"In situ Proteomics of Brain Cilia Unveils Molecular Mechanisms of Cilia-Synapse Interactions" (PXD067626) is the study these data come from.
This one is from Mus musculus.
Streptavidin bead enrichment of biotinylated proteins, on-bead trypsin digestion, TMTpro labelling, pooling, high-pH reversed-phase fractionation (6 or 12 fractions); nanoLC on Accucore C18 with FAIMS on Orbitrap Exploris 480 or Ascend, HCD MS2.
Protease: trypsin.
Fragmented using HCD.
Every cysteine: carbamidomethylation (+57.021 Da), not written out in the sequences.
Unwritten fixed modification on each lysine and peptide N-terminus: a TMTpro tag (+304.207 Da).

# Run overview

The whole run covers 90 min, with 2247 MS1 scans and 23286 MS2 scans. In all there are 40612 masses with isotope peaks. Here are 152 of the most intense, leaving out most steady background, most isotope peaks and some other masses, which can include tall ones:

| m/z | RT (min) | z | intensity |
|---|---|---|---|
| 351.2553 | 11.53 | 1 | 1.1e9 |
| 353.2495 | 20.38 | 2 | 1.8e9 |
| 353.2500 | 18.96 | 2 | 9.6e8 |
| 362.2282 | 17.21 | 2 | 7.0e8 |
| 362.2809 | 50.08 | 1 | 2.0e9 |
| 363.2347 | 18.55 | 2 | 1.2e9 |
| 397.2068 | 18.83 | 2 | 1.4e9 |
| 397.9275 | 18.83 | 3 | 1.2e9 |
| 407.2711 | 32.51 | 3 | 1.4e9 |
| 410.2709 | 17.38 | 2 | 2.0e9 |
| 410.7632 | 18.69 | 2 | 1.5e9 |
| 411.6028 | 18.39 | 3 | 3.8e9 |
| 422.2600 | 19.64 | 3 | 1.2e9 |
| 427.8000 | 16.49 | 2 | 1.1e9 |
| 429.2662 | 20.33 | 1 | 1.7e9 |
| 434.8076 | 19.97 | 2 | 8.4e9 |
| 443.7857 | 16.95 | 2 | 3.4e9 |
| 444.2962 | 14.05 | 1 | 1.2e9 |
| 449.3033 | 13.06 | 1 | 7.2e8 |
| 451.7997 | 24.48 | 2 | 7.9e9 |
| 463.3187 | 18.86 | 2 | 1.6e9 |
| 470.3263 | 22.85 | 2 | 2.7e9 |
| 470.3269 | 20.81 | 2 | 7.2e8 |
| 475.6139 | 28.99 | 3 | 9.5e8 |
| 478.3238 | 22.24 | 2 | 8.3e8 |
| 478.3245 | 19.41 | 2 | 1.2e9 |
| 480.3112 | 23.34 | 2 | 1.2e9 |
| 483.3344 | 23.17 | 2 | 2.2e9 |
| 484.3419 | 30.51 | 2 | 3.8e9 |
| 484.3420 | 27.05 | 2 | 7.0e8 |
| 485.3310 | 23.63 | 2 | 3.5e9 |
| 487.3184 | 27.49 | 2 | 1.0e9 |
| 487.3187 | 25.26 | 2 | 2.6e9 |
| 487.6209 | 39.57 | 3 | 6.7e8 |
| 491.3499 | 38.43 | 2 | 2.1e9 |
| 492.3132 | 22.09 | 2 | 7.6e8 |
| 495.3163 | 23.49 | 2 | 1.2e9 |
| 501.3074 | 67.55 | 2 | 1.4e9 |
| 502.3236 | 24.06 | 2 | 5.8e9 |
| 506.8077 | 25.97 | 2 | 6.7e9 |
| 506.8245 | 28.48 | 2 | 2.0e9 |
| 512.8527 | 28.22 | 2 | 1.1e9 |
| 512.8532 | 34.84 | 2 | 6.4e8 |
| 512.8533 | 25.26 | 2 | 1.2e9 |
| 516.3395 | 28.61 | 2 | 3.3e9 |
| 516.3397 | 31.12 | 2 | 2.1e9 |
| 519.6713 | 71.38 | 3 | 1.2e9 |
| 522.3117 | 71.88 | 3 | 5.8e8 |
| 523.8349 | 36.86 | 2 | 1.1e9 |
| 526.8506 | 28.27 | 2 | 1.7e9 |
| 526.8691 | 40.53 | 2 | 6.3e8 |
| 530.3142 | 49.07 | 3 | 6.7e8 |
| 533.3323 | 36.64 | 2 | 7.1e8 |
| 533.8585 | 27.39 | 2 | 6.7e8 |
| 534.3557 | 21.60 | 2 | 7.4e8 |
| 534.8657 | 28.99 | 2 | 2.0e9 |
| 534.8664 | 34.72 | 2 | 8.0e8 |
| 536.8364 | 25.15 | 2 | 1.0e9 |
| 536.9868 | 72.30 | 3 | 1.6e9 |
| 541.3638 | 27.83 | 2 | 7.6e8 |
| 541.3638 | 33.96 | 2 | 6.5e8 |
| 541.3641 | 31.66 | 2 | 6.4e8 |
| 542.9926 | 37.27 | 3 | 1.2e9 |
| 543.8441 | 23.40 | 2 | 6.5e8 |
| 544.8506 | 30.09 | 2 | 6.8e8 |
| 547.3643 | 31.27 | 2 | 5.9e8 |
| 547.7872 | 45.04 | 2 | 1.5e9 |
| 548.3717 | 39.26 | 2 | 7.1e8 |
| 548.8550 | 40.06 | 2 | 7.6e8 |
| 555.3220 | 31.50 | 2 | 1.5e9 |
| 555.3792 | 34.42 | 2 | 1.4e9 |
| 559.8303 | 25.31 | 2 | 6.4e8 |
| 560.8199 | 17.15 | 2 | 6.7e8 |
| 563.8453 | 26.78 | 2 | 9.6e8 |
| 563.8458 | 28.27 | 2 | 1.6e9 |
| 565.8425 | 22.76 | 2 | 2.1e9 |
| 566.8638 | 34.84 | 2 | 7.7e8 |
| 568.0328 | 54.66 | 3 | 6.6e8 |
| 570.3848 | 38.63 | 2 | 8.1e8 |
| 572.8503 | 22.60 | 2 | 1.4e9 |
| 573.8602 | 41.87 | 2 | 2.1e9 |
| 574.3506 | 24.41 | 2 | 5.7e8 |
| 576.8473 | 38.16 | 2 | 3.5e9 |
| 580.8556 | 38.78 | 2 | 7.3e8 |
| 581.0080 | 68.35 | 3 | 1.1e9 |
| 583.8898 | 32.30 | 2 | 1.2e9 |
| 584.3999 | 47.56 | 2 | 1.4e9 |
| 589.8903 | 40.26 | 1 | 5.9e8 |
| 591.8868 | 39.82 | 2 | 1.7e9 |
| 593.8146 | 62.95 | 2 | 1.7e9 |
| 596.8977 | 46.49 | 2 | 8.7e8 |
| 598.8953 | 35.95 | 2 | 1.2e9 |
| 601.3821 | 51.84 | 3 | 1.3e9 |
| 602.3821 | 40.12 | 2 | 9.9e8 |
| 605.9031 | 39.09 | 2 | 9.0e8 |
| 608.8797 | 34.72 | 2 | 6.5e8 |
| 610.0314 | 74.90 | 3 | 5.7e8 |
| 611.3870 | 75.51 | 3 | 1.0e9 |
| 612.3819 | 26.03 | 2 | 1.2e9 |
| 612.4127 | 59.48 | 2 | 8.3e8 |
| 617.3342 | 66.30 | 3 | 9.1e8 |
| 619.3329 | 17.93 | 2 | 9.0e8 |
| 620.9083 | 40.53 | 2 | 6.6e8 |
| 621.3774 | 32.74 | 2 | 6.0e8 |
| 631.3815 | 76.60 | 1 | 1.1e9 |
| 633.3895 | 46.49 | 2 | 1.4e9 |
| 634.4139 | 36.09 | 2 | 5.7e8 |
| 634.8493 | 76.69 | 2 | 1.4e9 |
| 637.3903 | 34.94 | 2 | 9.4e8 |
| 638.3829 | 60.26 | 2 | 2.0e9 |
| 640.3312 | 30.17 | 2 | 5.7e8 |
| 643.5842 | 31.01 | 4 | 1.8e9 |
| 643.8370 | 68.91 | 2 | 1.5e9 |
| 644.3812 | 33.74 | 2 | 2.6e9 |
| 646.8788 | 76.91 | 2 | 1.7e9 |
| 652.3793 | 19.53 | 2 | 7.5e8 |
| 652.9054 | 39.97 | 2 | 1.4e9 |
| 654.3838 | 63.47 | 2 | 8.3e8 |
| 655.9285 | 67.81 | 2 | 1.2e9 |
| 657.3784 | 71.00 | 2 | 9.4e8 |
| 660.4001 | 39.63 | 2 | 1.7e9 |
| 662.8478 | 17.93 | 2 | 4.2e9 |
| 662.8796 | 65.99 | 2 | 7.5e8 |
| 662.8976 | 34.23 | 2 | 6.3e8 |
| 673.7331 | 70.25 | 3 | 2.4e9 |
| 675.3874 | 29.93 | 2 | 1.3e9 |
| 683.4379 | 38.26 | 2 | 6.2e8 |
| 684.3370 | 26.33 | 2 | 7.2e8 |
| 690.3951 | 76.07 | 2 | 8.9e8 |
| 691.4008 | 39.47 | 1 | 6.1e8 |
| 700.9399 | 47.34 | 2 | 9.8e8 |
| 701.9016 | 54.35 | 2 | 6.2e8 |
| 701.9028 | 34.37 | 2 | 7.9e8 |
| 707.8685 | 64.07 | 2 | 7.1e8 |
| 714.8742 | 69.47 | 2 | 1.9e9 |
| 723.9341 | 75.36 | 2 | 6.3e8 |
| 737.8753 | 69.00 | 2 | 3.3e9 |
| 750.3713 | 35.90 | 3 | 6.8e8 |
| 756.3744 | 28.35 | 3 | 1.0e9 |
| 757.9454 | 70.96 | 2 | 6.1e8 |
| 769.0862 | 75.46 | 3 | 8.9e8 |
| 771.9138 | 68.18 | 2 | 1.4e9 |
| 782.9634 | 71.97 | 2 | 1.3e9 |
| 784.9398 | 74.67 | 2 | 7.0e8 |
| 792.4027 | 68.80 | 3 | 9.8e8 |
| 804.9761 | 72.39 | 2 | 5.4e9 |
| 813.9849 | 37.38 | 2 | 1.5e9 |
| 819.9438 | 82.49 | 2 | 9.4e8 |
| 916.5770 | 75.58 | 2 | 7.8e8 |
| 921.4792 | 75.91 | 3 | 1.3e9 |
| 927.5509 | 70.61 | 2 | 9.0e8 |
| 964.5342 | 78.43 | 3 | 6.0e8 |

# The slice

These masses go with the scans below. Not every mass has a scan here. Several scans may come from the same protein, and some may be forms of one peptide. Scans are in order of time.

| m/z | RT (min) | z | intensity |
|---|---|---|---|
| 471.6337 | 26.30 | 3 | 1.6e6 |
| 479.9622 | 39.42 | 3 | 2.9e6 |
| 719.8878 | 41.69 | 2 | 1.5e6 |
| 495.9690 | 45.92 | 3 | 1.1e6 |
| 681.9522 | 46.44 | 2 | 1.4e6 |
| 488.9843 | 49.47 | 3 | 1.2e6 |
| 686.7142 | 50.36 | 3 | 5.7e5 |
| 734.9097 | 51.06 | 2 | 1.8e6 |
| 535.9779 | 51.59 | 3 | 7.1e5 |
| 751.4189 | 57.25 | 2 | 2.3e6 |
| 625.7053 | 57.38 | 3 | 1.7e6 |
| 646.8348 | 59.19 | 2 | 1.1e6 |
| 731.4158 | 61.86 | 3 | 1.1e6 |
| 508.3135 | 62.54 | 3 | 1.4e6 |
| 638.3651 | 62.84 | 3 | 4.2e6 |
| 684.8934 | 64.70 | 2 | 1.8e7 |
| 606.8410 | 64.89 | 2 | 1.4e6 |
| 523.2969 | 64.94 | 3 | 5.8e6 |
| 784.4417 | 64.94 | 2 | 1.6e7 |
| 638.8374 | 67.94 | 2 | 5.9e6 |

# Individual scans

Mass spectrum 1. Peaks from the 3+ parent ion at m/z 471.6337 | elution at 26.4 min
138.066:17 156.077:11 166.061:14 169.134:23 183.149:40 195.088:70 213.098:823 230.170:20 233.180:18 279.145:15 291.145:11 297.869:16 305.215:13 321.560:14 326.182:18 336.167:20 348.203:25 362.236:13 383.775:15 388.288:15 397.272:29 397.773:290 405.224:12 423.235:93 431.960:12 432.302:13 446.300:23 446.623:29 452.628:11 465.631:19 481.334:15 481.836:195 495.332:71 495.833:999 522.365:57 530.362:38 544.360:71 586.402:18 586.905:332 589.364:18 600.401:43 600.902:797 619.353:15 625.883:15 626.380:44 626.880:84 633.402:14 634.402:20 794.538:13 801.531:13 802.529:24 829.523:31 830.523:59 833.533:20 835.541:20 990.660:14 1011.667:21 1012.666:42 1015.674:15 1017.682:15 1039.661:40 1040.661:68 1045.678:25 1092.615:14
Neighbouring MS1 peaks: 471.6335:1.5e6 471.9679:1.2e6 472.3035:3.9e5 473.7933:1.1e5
Explained peaks:
- 213.098: y2 +HG
- 326.182: y3 +I
- 423.235: y4 +P
- 619.353: y6 +PV
- 362.236: b1 +G
- 794.538: b2 +K
- 397.773: b2(2+)
- 446.300: b3(2+) +P
- 990.660: b4 +V
- 495.833: b4(2+)
- 544.360: b5(2+) +P
- 600.902: b6(2+) +I
- 195.088: y2-18
- 405.224: y4-18
- 465.631: p-18(3+)
- 348.203: int(PIH)
- 530.362: int(KP)
- 305.215: tag ion
Putative peptide: GKPVPIHG
Confidence: 99%
Could also be: none

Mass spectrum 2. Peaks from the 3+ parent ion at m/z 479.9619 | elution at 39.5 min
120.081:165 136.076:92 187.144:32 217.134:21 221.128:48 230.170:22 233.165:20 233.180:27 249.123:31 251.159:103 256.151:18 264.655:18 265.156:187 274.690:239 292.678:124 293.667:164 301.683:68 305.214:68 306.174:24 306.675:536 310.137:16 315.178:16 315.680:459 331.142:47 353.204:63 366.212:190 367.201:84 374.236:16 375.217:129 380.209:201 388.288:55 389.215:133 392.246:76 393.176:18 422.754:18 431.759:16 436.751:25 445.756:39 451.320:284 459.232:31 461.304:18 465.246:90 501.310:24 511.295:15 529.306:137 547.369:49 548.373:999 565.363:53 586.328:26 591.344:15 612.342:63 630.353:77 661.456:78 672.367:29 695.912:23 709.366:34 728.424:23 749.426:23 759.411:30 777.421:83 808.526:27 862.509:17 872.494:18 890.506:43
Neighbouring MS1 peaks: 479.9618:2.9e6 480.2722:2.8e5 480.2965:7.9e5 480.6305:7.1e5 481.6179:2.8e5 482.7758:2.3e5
Explained peaks:
- 451.320: y1 +K
- 548.373: y2 +P
- 274.690: y2(2+)
- 661.456: y3 +L
- 808.526: y4 +F
- 392.246: b1 +S
- 529.306: b2 +H
- 265.156: b2(2+)
- 630.353: b3 +T
- 315.680: b3(2+)
- 777.421: b4 +F
- 389.215: b4(2+)
- 890.506: b5 +L
- 445.756: b5(2+)
- 511.295: b2-18
- 256.151: b2-18(2+)
- 612.342: b3-18
- 306.675: b3-18(2+)
- 759.411: b4-18
- 380.209: b4-18(2+)
- 872.494: b5-18
- 436.751: b5-18(2+)
- 501.310: a2
- 749.426: a4
- 862.509: a5
- 221.128: int(TF-28)
- 249.123: int(TF)
- 120.081: F immonium
- 305.214: tag ion
Putative peptide: SHTFLPK
Confidence: 99%
Could also be: none

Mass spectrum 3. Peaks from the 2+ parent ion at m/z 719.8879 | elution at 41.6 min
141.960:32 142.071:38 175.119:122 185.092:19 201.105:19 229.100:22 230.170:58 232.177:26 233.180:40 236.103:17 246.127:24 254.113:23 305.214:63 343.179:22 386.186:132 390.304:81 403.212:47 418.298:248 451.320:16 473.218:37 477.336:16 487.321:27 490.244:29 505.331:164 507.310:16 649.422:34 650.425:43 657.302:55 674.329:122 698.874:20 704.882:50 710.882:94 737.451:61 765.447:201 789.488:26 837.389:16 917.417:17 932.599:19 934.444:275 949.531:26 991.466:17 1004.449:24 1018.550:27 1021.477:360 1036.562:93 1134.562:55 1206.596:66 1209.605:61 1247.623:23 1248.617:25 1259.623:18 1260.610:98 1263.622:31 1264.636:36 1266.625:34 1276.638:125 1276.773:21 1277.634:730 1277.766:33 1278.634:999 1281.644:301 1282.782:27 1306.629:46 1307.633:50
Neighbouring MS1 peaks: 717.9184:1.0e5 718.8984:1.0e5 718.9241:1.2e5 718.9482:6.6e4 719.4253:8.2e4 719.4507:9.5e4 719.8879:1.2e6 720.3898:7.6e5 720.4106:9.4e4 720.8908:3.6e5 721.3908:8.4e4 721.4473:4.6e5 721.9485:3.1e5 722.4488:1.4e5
Explained peaks:
- 175.119: y1 +R
- 403.212: y3 +PM
- 490.244: y4 +S
- 674.329: y6 +PS
- 837.389: y7 +Y
- 934.444: y8 +P
- 1021.477: y9 +S
- 418.298: b1 +L
- 505.331: b2 +S
- 765.447: b4 +PY
- 949.531: b6 +PS
- 1036.562: b7 +S
- 386.186: y3-17
- 473.218: y4-17
- 657.302: y6-17
- 917.417: y8-17
- 1004.449: y9-17
- 487.321: b2-18
- 1018.550: b7-18
- 390.304: a1
- 477.336: a2
- 737.451: a4
- 710.882: p-18(2+)
- 305.214: tag ion
Putative peptide: LSPYPSSPMR
Confidence: 99%
Could also be: none

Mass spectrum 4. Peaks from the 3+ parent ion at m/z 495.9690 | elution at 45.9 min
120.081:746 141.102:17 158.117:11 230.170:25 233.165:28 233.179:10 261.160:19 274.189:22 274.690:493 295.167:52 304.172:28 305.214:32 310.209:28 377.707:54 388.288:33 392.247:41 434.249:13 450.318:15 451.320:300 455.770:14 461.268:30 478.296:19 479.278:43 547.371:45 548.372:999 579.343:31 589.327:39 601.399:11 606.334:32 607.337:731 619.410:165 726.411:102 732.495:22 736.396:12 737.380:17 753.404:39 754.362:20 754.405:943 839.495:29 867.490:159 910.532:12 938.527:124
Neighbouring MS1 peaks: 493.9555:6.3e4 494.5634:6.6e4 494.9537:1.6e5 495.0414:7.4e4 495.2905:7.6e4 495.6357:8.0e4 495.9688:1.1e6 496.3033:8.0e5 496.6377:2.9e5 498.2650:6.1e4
Explained peaks:
- 451.320: y1 +K
- 548.372: y2 +P
- 274.690: y2(2+)
- 619.410: y3 +A
- 310.209: y3(2+)
- 732.495: y4 +L
- 392.247: b1 +S
- 479.278: b2 +S
- 607.337: b3 +Q
- 754.405: b4 +F
- 867.490: b5 +L
- 938.527: b6 +A
- 601.399: y3-18
- 461.268: b2-18
- 589.327: b3-18
- 736.396: b4-18
- 737.380: b4-17
- 579.343: a3
- 726.411: a4
- 839.495: a5
- 910.532: a6
- 233.165: int(FL-28)
- 261.160: int(FL)
- 120.081: F immonium
- 305.214: tag ion
Putative peptide: SSQFLAPK
Confidence: 99%
Could also be: none

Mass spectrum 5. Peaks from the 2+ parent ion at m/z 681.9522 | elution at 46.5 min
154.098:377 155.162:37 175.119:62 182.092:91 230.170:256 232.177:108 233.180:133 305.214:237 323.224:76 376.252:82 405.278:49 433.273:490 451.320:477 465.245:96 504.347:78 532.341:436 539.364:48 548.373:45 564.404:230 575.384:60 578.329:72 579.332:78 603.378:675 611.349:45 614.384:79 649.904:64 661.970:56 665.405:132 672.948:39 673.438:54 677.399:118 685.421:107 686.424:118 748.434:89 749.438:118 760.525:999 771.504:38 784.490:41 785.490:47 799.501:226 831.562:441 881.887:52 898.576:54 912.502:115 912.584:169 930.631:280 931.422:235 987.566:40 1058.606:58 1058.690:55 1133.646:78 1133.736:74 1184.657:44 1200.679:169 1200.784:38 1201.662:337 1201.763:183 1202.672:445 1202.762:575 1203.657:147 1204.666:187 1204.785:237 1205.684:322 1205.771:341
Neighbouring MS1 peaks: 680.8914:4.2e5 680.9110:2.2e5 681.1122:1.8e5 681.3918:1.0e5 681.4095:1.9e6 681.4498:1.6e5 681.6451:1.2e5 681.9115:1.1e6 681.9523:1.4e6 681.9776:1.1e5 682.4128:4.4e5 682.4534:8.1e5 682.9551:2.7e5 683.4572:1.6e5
Explained peaks:
- 451.320: y1 +K
- 564.404: y2 +L
- 760.525: y4 +PV
- 831.562: y5 +A
- 930.631: y6 +V
- 433.273: b1 +Q
- 532.341: b2 +V
- 603.378: b3 +A
- 799.501: b5 +PV
- 912.584: b6 +L
- 405.278: a1
- 504.347: a2
- 575.384: a3
- 771.504: a5
- 672.948: p-18(2+)
- 673.438: p-17(2+)
- 305.214: tag ion
Putative peptide: QVAPVLK
Confidence: 95%
Could also be: none

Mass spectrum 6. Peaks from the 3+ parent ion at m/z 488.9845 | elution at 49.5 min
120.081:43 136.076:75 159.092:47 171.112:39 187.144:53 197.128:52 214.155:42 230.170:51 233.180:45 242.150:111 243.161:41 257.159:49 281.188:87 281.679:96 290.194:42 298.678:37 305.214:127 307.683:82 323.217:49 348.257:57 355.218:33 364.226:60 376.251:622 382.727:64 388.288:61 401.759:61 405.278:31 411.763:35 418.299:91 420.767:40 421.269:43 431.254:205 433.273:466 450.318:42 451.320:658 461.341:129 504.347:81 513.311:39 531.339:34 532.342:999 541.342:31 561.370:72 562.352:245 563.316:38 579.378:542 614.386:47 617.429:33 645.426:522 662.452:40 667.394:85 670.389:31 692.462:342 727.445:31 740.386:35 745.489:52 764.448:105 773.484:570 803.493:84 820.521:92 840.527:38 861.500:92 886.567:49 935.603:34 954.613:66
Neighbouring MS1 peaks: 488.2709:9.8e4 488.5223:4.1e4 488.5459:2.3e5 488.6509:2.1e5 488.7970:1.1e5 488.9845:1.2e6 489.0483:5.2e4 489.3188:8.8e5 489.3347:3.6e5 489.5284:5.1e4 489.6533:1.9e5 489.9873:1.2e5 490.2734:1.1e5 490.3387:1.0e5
Explained peaks:
- 451.320: y1 +K
- 579.378: y2 +Q
- 290.194: y2(2+)
- 692.462: y3 +I
- 820.521: y4 +Q
- 433.273: b1 +Q
- 532.342: b2 +V
- 645.426: b3 +L
- 773.484: b4 +Q
- 886.567: b5 +I
- 561.370: y2-18
- 562.352: y2-17
- 281.679: y2-17(2+)
- 803.493: y4-17
- 405.278: a1
- 504.347: a2
- 617.429: a3
- 745.489: a4
- 214.155: int(LQ-28)
- 242.150: int(LQ)
- 305.214: tag ion
Putative peptide: QVLQIQK
Confidence: 98%
Could also be: none

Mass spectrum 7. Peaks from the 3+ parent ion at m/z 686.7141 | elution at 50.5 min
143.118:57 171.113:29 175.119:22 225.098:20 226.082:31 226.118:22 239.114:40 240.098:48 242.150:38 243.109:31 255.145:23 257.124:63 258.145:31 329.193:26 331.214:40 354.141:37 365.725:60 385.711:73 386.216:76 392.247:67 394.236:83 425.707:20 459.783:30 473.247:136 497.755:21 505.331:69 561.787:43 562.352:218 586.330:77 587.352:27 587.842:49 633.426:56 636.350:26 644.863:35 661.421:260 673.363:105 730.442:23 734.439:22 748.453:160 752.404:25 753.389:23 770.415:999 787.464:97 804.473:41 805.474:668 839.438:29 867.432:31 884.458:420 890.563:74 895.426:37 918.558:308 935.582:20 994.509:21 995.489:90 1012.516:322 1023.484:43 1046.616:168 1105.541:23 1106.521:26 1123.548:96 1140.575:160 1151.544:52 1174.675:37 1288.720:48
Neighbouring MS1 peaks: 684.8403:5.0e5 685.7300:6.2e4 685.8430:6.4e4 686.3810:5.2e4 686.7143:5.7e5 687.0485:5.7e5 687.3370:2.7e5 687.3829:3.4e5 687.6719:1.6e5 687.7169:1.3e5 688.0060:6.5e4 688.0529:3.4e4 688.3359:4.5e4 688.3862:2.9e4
Explained peaks:
- 175.119: y1 +R
- 329.193: y3 +GP
- 386.216: y4 +G
- 473.247: y5 +S
- 586.330: y6 +L
- 673.363: y7 +S
- 770.415: y8 +P
- 385.711: y8(2+)
- 884.458: y9 +N
- 1012.516: y10 +Q
- 1140.575: y11 +Q
- 392.247: b1 +S
- 505.331: b2 +I
- 562.352: b3 +G
- 661.421: b4 +V
- 748.453: b5 +S
- 805.474: b6 +G
- 918.558: b7 +L
- 1046.616: b8 +Q
- 1174.675: b9 +Q
- 1288.720: b10 +N
- 255.145: y2-17
- 752.404: y8-18
- 753.389: y8-17
- 867.432: y9-17
- 994.509: y10-18
- 995.489: y10-17
- 497.755: y10-18(2+)
- 1123.548: y11-17
- 561.787: y11-18(2+)
- 730.442: b5-18
- 787.464: b6-18
- 633.426: a4
- 890.563: a7
- 143.118: int(IG-28)
- 171.113: int(IG)
- 242.150: int(LQ)
- 243.109: int(QN)
- 257.124: int(QQ)
- 258.145: int(SGL)
Putative peptide: SIGVSGLQQNPSLSGGPR
Confidence: 99%
Could also be: none

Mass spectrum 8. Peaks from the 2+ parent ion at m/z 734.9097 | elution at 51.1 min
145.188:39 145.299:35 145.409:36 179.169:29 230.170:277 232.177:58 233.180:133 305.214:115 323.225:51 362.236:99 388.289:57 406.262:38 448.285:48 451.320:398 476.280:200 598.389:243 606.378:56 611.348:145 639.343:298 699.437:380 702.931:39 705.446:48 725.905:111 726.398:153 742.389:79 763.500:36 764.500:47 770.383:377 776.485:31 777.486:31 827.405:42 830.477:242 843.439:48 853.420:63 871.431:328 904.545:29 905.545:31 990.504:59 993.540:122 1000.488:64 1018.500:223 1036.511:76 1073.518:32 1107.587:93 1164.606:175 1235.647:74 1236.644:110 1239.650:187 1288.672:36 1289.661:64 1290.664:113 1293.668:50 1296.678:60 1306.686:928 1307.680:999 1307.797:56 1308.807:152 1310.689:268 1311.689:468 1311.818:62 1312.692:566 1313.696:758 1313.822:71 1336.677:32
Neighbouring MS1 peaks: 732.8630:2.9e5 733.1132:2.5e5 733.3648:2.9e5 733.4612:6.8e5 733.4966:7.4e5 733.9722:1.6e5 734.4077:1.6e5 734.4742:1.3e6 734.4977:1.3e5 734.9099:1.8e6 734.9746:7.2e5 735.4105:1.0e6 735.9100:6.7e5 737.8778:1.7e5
Explained peaks:
- 451.320: y1 +K
- 598.389: y2 +F
- 699.437: y3 +T
- 830.477: y4 +M
- 993.540: y5 +Y
- 1107.587: y6 +N
- 362.236: b1 +G
- 476.280: b2 +N
- 639.343: b3 +Y
- 770.383: b4 +M
- 871.431: b5 +T
- 1018.500: b6 +F
- 853.420: b5-18
- 1000.488: b6-18
- 448.285: a2
- 611.348: a3
- 742.389: a4
- 843.439: a5
- 990.504: a6
- 725.905: p-18(2+)
- 726.398: p-17(2+)
- 305.214: tag ion
Putative peptide: GNYMTFK
Confidence: 99%
Could also be: none
Probable co-eluting peptide: TTVVAQLK, 2+, precursor 734.47. Ions: b3 606.378, b4 705.446, y4 763.500, b5 776.485, b6 904.545

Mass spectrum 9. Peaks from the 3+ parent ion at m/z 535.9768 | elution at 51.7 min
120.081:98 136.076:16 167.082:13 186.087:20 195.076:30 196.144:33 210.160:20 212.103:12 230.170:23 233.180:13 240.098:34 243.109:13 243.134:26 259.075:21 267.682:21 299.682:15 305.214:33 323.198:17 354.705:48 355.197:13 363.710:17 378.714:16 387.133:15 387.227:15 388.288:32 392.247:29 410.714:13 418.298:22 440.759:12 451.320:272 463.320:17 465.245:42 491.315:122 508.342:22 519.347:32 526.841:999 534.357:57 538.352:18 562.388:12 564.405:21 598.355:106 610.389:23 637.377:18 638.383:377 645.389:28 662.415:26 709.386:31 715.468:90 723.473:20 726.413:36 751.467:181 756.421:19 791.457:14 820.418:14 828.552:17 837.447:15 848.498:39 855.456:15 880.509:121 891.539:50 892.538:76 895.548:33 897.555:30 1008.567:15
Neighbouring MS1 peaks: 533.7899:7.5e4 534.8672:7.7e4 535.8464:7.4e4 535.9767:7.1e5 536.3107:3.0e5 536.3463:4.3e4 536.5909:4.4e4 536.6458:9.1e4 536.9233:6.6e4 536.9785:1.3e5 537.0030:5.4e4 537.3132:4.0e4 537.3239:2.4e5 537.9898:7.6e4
Explained peaks:
- 451.320: y1 +K
- 598.355: y2 +M(ox)
- 299.682: y2(2+)
- 726.413: y3 +Q
- 363.710: y3(2+)
- 855.456: y4 +E
- 392.247: b1 +S
- 491.315: b2 +V
- 638.383: b3 +F
- 751.467: b4 +L
- 880.509: b5 +E
- 1008.567: b6 +Q
- 534.357: y2-64
- 267.682: y2-64(2+)
- 662.415: y3-64
- 709.386: y3-17
- 355.197: y3-17(2+)
- 791.457: y4-64
- 837.447: y4-18
- 463.320: a2
- 610.389: a3
- 723.473: a4
- 243.134: int(LE)
- 120.081: F immonium
- 305.214: tag ion
Putative peptide: SVFLEQM(ox)K
Confidence: 99%
Could also be: none

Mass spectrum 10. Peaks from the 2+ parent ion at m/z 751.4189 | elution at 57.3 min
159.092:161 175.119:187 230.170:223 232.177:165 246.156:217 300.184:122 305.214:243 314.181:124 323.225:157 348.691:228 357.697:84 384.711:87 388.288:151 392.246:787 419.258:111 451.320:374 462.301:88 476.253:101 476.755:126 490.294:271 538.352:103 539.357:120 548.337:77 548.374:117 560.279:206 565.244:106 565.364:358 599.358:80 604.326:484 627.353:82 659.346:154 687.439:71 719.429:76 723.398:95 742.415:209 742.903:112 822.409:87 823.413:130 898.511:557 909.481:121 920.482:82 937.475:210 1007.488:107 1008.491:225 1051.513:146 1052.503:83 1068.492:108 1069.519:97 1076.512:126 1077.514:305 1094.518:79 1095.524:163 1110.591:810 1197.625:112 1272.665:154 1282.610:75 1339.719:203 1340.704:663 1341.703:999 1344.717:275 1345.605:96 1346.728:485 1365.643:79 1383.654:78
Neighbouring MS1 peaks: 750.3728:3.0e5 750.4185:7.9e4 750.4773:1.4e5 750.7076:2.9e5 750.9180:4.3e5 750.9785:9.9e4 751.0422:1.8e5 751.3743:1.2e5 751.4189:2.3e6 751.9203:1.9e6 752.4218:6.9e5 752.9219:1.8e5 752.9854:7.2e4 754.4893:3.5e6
Explained peaks:
- 451.320: y1 +K
- 565.364: y2 +N
- 898.511: y4 +FW
- 1110.591: y6 +PD
- 392.246: b1 +S
- 604.326: b3 +PD
- 937.475: b5 +FW
- 1051.513: b6 +N
- 548.337: y2-17
- 909.481: a5
- 742.415: p-18(2+)
- 742.903: p-17(2+)
- 159.092: W immonium
- 305.214: tag ion
Putative peptide: SPDFWNK
Confidence: 70%
Could also be: none

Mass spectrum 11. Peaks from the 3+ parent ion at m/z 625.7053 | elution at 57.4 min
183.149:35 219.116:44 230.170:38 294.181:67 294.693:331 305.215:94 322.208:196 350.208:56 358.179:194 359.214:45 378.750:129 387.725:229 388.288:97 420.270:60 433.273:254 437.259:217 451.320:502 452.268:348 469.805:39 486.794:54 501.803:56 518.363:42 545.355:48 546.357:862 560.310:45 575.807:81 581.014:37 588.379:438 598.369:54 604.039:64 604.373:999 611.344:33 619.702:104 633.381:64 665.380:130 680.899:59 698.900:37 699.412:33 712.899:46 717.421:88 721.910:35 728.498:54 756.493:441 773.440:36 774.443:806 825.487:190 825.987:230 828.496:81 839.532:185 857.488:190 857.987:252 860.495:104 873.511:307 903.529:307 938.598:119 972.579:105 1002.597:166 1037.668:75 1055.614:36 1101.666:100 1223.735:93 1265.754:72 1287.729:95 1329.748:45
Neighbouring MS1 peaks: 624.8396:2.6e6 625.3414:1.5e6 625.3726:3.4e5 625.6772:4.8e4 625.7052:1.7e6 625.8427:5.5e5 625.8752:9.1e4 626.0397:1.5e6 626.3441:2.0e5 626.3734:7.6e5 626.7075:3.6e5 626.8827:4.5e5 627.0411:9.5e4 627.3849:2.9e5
Explained peaks:
- 451.320: y1 +K
- 588.379: y2 +H
- 294.693: y2(2+)
- 717.421: y3 +E
- 359.214: y3(2+)
- 774.443: y4 +G
- 387.725: y4(2+)
- 873.511: y5 +V
- 437.259: y5(2+)
- 972.579: y6 +V
- 486.794: y6(2+)
- 560.310: y7(2+) +M(ox)
- 1329.748: y9 +PL
- 665.380: y9(2+)
- 433.273: b1 +Q
- 546.357: b2 +L
- 756.493: b4 +PL
- 903.529: b5 +M(ox)
- 1002.597: b6 +V
- 1101.666: b7 +V
- 1287.729: b9 +GE
- 712.899: b10(2+) +H
- 699.412: y3-18
- 350.208: y3-18(2+)
- 1055.614: y7-64
- 1265.754: y9-64
- 633.381: y9-64(2+)
- 839.532: b5-64
- 938.598: b6-64
- 1037.668: b7-64
- 1223.735: b9-64
- 518.363: a2
- 728.498: a4
- 604.373: p-64(3+)
- 619.702: p-18(3+)
- 358.179: int(PLM(ox))
- 305.215: tag ion
Putative peptide: QLPLM(ox)VVGEHK
Confidence: 99%
Could also be: none

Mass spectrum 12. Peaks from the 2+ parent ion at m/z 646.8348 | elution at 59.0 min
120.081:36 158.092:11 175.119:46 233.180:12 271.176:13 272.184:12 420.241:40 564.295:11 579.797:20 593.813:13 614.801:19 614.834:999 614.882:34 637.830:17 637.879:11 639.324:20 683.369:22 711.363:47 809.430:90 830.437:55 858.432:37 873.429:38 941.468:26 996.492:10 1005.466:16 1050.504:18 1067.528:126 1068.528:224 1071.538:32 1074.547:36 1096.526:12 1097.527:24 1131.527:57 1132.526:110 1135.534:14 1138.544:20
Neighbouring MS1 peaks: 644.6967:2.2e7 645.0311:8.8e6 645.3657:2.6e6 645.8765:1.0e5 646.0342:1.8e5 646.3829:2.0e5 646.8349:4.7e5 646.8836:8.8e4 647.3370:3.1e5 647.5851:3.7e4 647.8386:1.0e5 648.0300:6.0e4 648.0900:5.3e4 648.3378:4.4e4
Explained peaks:
- 175.119: y1 +R
- 873.429: y7
- 420.241: b1 +D
- 564.295: b3 +SG
- 711.363: b4 +F
- 858.432: b5 +F
- 1005.466: b6 +M(ox)
- 158.092: y1-17
- 271.176: y2-17
- 809.430: y7-64
- 941.468: b6-64
- 683.369: a4
- 830.437: a5
- 614.834: p-64(2+)
- 637.830: p-18(2+)
- 120.081: F immonium
Putative peptide: DSGFFM(ox)LR
Confidence: 90%
Could also be: none

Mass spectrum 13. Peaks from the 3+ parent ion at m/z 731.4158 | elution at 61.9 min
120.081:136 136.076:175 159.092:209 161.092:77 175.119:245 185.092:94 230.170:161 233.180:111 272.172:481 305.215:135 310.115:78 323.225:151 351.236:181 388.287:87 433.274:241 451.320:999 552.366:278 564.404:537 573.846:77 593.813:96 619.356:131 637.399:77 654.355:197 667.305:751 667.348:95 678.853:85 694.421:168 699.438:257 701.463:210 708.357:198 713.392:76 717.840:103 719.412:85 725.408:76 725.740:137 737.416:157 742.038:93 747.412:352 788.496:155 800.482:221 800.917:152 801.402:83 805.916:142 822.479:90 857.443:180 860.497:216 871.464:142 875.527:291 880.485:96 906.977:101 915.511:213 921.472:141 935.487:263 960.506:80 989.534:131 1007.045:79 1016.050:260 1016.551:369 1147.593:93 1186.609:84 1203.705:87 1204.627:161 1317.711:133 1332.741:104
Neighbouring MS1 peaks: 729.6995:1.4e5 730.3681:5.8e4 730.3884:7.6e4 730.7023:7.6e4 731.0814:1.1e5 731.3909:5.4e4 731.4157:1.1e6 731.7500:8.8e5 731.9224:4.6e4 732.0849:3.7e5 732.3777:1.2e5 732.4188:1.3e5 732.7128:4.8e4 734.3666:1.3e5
Explained peaks:
- 451.320: y1 +K
- 564.404: y2 +L
- 701.463: y3 +H
- 351.236: y3(2+)
- 788.496: y4 +S
- 875.527: y5 +S
- 573.846: y8(2+) +TGI
- 1203.705: y9 +G
- 1332.741: y10 +E
- 880.485: y13(2+) +WQI
- 433.274: b1 +Q
- 619.356: b2 +W
- 747.412: b3 +Q
- 860.497: b4 +I
- 989.534: b5 +E
- 1204.627: b8 +GTG
- 1317.711: b9 +I
- 871.464: b13(2+)
- 1186.609: b8-18
- 805.916: b12-18(2+)
- 719.412: a3
- 725.408: p-18(3+)
- 725.740: p-17(3+)
- 159.092: W immonium
- 305.215: tag ion
Putative peptide: QWQIEGTGISSHLK
Confidence: 99%
Could also be: none

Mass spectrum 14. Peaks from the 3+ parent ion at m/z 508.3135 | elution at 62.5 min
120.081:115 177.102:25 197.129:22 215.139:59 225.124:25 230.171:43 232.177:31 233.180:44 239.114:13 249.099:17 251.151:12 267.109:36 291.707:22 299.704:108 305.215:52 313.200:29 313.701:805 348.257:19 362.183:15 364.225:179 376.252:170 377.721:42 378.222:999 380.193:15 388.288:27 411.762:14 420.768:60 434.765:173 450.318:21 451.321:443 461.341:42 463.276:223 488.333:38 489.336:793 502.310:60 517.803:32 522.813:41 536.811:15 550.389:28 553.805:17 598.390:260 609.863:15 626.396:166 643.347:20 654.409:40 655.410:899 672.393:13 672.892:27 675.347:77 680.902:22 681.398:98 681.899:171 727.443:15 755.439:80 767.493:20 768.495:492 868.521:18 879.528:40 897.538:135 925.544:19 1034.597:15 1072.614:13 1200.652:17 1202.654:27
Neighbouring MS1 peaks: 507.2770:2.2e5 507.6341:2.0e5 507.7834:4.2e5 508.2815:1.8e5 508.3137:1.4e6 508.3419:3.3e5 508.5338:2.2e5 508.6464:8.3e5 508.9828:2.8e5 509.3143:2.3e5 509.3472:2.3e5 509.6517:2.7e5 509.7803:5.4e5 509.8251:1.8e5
Explained peaks:
- 451.321: y1 +K
- 598.390: y2 +F
- 655.410: y3 +G
- 768.495: y4 +L
- 897.538: y5 +E
- 1034.597: y6 +H
- 517.803: y6(2+)
- 376.252: b1 +A
- 489.336: b2 +L
- 626.396: b3 +H
- 313.701: b3(2+)
- 755.439: b4 +E
- 378.222: b4(2+)
- 868.521: b5 +L
- 434.765: b5(2+)
- 925.544: b6 +G
- 463.276: b6(2+)
- 1072.614: b7 +F
- 536.811: b7(2+)
- 879.528: y5-18
- 348.257: a1
- 461.341: a2
- 727.443: a4
- 502.310: p-18(3+)
- 239.114: int(HE-28)
- 249.099: int(HE-18)
- 251.151: int(LH)
- 267.109: int(HE)
- 362.183: int(LHE-18)
- 380.193: int(LHE)
- 120.081: F immonium
- 305.215: tag ion
Putative peptide: ALHELGFK
Confidence: 99%
Could also be: none

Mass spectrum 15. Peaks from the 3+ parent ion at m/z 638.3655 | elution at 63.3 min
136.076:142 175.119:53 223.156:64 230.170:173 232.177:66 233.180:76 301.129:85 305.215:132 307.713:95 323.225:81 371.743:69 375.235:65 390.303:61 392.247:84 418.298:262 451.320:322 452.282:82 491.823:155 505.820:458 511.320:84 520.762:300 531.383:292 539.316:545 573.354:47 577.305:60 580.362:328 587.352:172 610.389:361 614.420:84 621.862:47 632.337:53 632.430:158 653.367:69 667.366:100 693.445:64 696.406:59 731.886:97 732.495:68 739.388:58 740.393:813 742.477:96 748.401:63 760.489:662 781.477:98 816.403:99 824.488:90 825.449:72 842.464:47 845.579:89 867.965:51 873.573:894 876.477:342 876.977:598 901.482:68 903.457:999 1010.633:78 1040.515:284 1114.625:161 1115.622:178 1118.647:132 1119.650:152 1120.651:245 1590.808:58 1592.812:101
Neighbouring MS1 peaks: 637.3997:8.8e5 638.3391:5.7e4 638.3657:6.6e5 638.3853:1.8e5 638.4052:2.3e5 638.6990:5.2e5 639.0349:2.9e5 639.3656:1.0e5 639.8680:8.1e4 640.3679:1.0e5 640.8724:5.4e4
Explained peaks:
- 451.320: y1 +K
- 580.362: y2 +E
- 740.393: y3 +C
- 903.457: y4 +Y
- 1040.515: y5 +H
- 520.762: y5(2+)
- 577.305: y6(2+) +L
- 748.401: y9(2+) +LTQ
- 418.298: b1 +L
- 531.383: b2 +L
- 632.430: b3 +T
- 760.489: b4 +Q
- 873.573: b5 +L
- 1010.633: b6 +H
- 505.820: b6(2+)
- 587.352: b7(2+) +Y
- 667.366: b8(2+) +C
- 731.886: b9(2+) +E
- 739.388: y9-18(2+)
- 614.420: b3-18
- 742.477: b4-18
- 390.303: a1
- 732.495: a4
- 845.579: a5
- 301.129: int(HY)
- 136.076: Y immonium
- 305.215: tag ion
Putative peptide: LLTQLHYCEK
Confidence: 99%
Could also be: none

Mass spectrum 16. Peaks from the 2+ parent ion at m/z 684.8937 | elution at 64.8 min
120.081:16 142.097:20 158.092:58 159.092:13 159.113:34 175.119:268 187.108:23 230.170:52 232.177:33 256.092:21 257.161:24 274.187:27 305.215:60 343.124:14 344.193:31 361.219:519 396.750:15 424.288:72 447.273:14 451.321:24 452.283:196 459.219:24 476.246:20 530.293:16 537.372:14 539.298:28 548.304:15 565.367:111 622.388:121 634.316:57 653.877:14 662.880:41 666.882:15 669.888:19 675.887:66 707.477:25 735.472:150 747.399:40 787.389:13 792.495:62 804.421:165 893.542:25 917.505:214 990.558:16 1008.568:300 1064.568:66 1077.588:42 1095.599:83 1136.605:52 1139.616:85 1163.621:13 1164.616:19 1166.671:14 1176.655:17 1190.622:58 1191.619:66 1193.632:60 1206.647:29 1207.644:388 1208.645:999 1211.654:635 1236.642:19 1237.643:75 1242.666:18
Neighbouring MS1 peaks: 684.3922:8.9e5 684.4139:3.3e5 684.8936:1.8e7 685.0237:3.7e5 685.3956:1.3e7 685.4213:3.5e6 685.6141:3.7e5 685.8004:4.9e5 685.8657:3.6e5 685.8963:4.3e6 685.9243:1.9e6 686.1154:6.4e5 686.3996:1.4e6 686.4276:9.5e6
Explained peaks:
- 175.119: y1 +R
- 274.187: y2 +V
- 361.219: y3 +S
- 476.246: y4 +D
- 634.316: y6 +GT
- 747.399: y7 +L
- 804.421: y8 +G
- 917.505: y9 +L
- 452.283: b1 +F
- 565.367: b2 +L
- 622.388: b3 +G
- 735.472: b4 +L
- 792.495: b5 +G
- 893.542: b6 +T
- 1008.568: b7 +D
- 1095.599: b8 +S
- 158.092: y1-17
- 257.161: y2-17
- 344.193: y3-17
- 459.219: y4-17
- 787.389: y8-17
- 990.558: b7-18
- 1077.588: b8-18
- 1176.655: b9-18
- 424.288: a1
- 537.372: a2
- 707.477: a4
- 675.887: p-18(2+)
- 159.113: int(SV-28)
- 187.108: int(SV)
- 120.081: F immonium
- 305.215: tag ion
Putative peptide: FLGLGTDSVR
Confidence: 99%
Could also be: none

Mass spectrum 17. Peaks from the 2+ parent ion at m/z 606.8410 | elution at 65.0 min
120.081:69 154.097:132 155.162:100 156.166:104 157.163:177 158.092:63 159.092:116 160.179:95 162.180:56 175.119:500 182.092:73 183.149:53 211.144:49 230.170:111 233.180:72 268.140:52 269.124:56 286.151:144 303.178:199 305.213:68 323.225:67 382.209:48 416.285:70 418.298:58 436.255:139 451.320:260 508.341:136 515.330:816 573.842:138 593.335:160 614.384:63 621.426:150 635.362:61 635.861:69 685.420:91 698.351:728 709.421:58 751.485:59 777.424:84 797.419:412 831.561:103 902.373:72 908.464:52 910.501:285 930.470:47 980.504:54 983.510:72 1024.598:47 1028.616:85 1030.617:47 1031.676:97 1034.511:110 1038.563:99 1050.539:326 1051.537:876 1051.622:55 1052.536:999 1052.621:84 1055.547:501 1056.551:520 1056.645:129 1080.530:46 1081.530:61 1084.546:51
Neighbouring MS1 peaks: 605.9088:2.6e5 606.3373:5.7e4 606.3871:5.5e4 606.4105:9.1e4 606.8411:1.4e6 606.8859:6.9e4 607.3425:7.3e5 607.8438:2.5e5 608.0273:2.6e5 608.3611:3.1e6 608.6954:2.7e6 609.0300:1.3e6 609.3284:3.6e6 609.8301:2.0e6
Explained peaks:
- 175.119: y1 +R
- 303.178: y2 +Q
- 515.330: y4 +VL
- 777.424: y6 +FD
- 436.255: b1 +M
- 698.351: b3 +FD
- 797.419: b4 +V
- 910.501: b5 +L
- 1038.563: b6 +Q
- 158.092: y1-17
- 286.151: y2-17
- 120.081: F immonium
- 305.213: tag ion
Putative peptide: MFDVLQR
Confidence: 95%
Could also be: none

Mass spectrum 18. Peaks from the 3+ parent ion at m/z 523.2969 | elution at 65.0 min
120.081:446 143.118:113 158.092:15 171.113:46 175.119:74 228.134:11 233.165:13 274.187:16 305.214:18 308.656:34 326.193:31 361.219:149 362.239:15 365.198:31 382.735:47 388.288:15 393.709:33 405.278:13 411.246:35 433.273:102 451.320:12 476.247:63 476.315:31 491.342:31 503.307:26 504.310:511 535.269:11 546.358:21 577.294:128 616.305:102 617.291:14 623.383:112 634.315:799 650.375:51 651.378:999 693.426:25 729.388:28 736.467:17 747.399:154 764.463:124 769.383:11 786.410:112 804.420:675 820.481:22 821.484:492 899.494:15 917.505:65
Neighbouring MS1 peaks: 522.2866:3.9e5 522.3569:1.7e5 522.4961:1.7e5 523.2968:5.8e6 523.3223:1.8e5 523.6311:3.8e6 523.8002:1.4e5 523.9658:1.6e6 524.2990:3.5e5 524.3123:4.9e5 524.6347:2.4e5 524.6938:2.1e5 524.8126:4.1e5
Compared with scan 16, this peptide measures about 199.10 Da heavier. The peaks in common include scan 16's y1, y2, y3, y4, y6, y7, y8 and y9. Moved by the same mass: scan 16's b1 to 651.378 (b4 here), b2 to 764.463 (b5 here), b3 to 821.484 (b6 here).
Explained peaks:
- 175.119: y1 +R
- 274.187: y2 +V
- 361.219: y3 +S
- 476.247: y4 +D
- 577.294: y5 +T
- 634.315: y6 +G
- 747.399: y7 +L
- 804.420: y8 +G
- 917.505: y9 +L
- 362.239: b1 +G
- 433.273: b2 +A
- 504.310: b3 +A
- 651.378: b4 +F
- 764.463: b5 +L
- 821.484: b6 +G
- 158.092: y1-17
- 616.305: y6-18
- 617.291: y6-17
- 308.656: y6-18(2+)
- 729.388: y7-18
- 365.198: y7-18(2+)
- 786.410: y8-18
- 393.709: y8-18(2+)
- 899.494: y9-18
- 405.278: a2
- 476.315: a3
- 623.383: a4
- 736.467: a5
- 143.118: int(LG-28)
- 171.113: int(LG)
- 228.134: int(GLG)
- 120.081: F immonium
- 305.214: tag ion
Putative peptide: GAAFLGLGTDSVR
Confidence: 99%
Could also be: none

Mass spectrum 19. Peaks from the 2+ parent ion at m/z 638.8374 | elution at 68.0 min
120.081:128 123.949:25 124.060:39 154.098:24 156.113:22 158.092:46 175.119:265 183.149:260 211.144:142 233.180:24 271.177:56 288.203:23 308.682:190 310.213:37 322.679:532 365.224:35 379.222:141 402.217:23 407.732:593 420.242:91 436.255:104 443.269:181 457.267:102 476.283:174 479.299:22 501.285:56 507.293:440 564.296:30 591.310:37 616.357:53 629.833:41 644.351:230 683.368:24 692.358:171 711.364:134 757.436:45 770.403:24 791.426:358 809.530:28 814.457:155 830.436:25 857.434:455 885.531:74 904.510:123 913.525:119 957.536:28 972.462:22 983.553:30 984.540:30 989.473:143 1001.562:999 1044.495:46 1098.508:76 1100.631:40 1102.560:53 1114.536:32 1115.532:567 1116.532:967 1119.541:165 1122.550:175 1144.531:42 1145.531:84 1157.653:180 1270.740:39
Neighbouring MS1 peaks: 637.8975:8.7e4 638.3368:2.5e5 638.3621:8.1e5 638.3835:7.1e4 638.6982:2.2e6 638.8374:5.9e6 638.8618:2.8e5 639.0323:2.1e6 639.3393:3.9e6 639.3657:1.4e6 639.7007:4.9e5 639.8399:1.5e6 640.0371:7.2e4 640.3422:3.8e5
Relative to scan 12, the neutral mass is about 15.99 Da lighter. The peaks in common include that scan's b1, b3, b4 and y1. Moved by the same mass: scan 12's b6 to 989.473, y7 to 857.434.
Explained peaks:
- 175.119: y1 +R
- 288.203: y2 +L
- 770.403: y6
- 857.434: y7 +S
- 420.242: b1 +D
- 564.296: b3 +SG
- 711.364: b4 +F
- 989.473: b6 +FM
- 1102.560: b7 +L
- 158.092: y1-17
- 271.177: y2-17
- 402.217: y3-17
- 683.368: a4
- 629.833: p-18(2+)
- 120.081: F immonium
Putative peptide: DSGFFMLR
Confidence: 98%
Could also be: none

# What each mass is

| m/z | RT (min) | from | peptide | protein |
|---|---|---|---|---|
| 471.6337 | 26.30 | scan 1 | GKPVPIHG | Cnp |
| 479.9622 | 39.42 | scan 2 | SHTFLPK | Cnp |
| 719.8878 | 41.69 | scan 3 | LSPYPSSPMR | Wdr47 |
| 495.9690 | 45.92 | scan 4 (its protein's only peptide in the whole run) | SSQFLAPK | Stard10 (rests on one peptide) |
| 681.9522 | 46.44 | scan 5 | QVAPVLK | Csad |
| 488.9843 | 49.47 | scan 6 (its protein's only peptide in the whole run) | QVLQIQK | Gtpbp8 (rests on one peptide) |
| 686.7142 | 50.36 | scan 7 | SIGVSGLQQNPSLSGGPR | Arhgef11 |
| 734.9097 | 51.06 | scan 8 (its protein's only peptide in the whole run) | GNYMTFK | Abcf1 (rests on one peptide) |
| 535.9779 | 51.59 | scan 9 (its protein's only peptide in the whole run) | SVFLEQM(ox)K | Bzw1 (rests on one peptide) |
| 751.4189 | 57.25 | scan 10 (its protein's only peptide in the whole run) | SPDFWNK (uncertain) | Ufsp2, if the peptide is right (rests on one peptide) |
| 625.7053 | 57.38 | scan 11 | QLPLM(ox)VVGEHK | Wdr47 |
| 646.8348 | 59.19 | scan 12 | DSGFFM(ox)LR | Map3k5 |
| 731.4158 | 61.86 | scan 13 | QWQIEGTGISSHLK | Usp34 |
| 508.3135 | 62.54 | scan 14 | ALHELGFK | Usp34 |
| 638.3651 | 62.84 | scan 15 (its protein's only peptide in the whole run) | LLTQLHYCEK | Hars2 (rests on one peptide) |
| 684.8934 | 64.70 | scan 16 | FLGLGTDSVR | Csad |
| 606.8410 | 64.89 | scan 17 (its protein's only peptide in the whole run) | MFDVLQR | Tp53bp2 (rests on one peptide) |
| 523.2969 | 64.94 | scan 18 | GAAFLGLGTDSVR | Csad |
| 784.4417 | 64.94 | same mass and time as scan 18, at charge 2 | GAAFLGLGTDSVR | Csad |
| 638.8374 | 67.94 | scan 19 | DSGFFMLR | Map3k5 |

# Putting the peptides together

- Scans 1 and 2: 2 peptides of 2',3'-cyclic-nucleotide 3'-phosphodiesterase (Cnp, P16330). These scans cover residues 9-15 and 400-407 of its 420 residues.
- Scans 3 and 11: 2 peptides of WD repeat-containing protein 47 (Wdr47, Q8CGF6). These scans cover residues 291-300 and 879-889 of its 920 residues.
- Scans 5, 16 and 18: 3 peptides of Cysteine sulfinic acid decarboxylase (Csad, Q9DBE0). These scans cover residues 197-209 and 436-442 of its 493 residues.
- Scans 13 and 14: 2 peptides of Ubiquitin carboxyl-terminal hydrolase 34 (Usp34, Q6ZQ93). These scans cover residues 1225-1238 and 1333-1340 of its 3582 residues.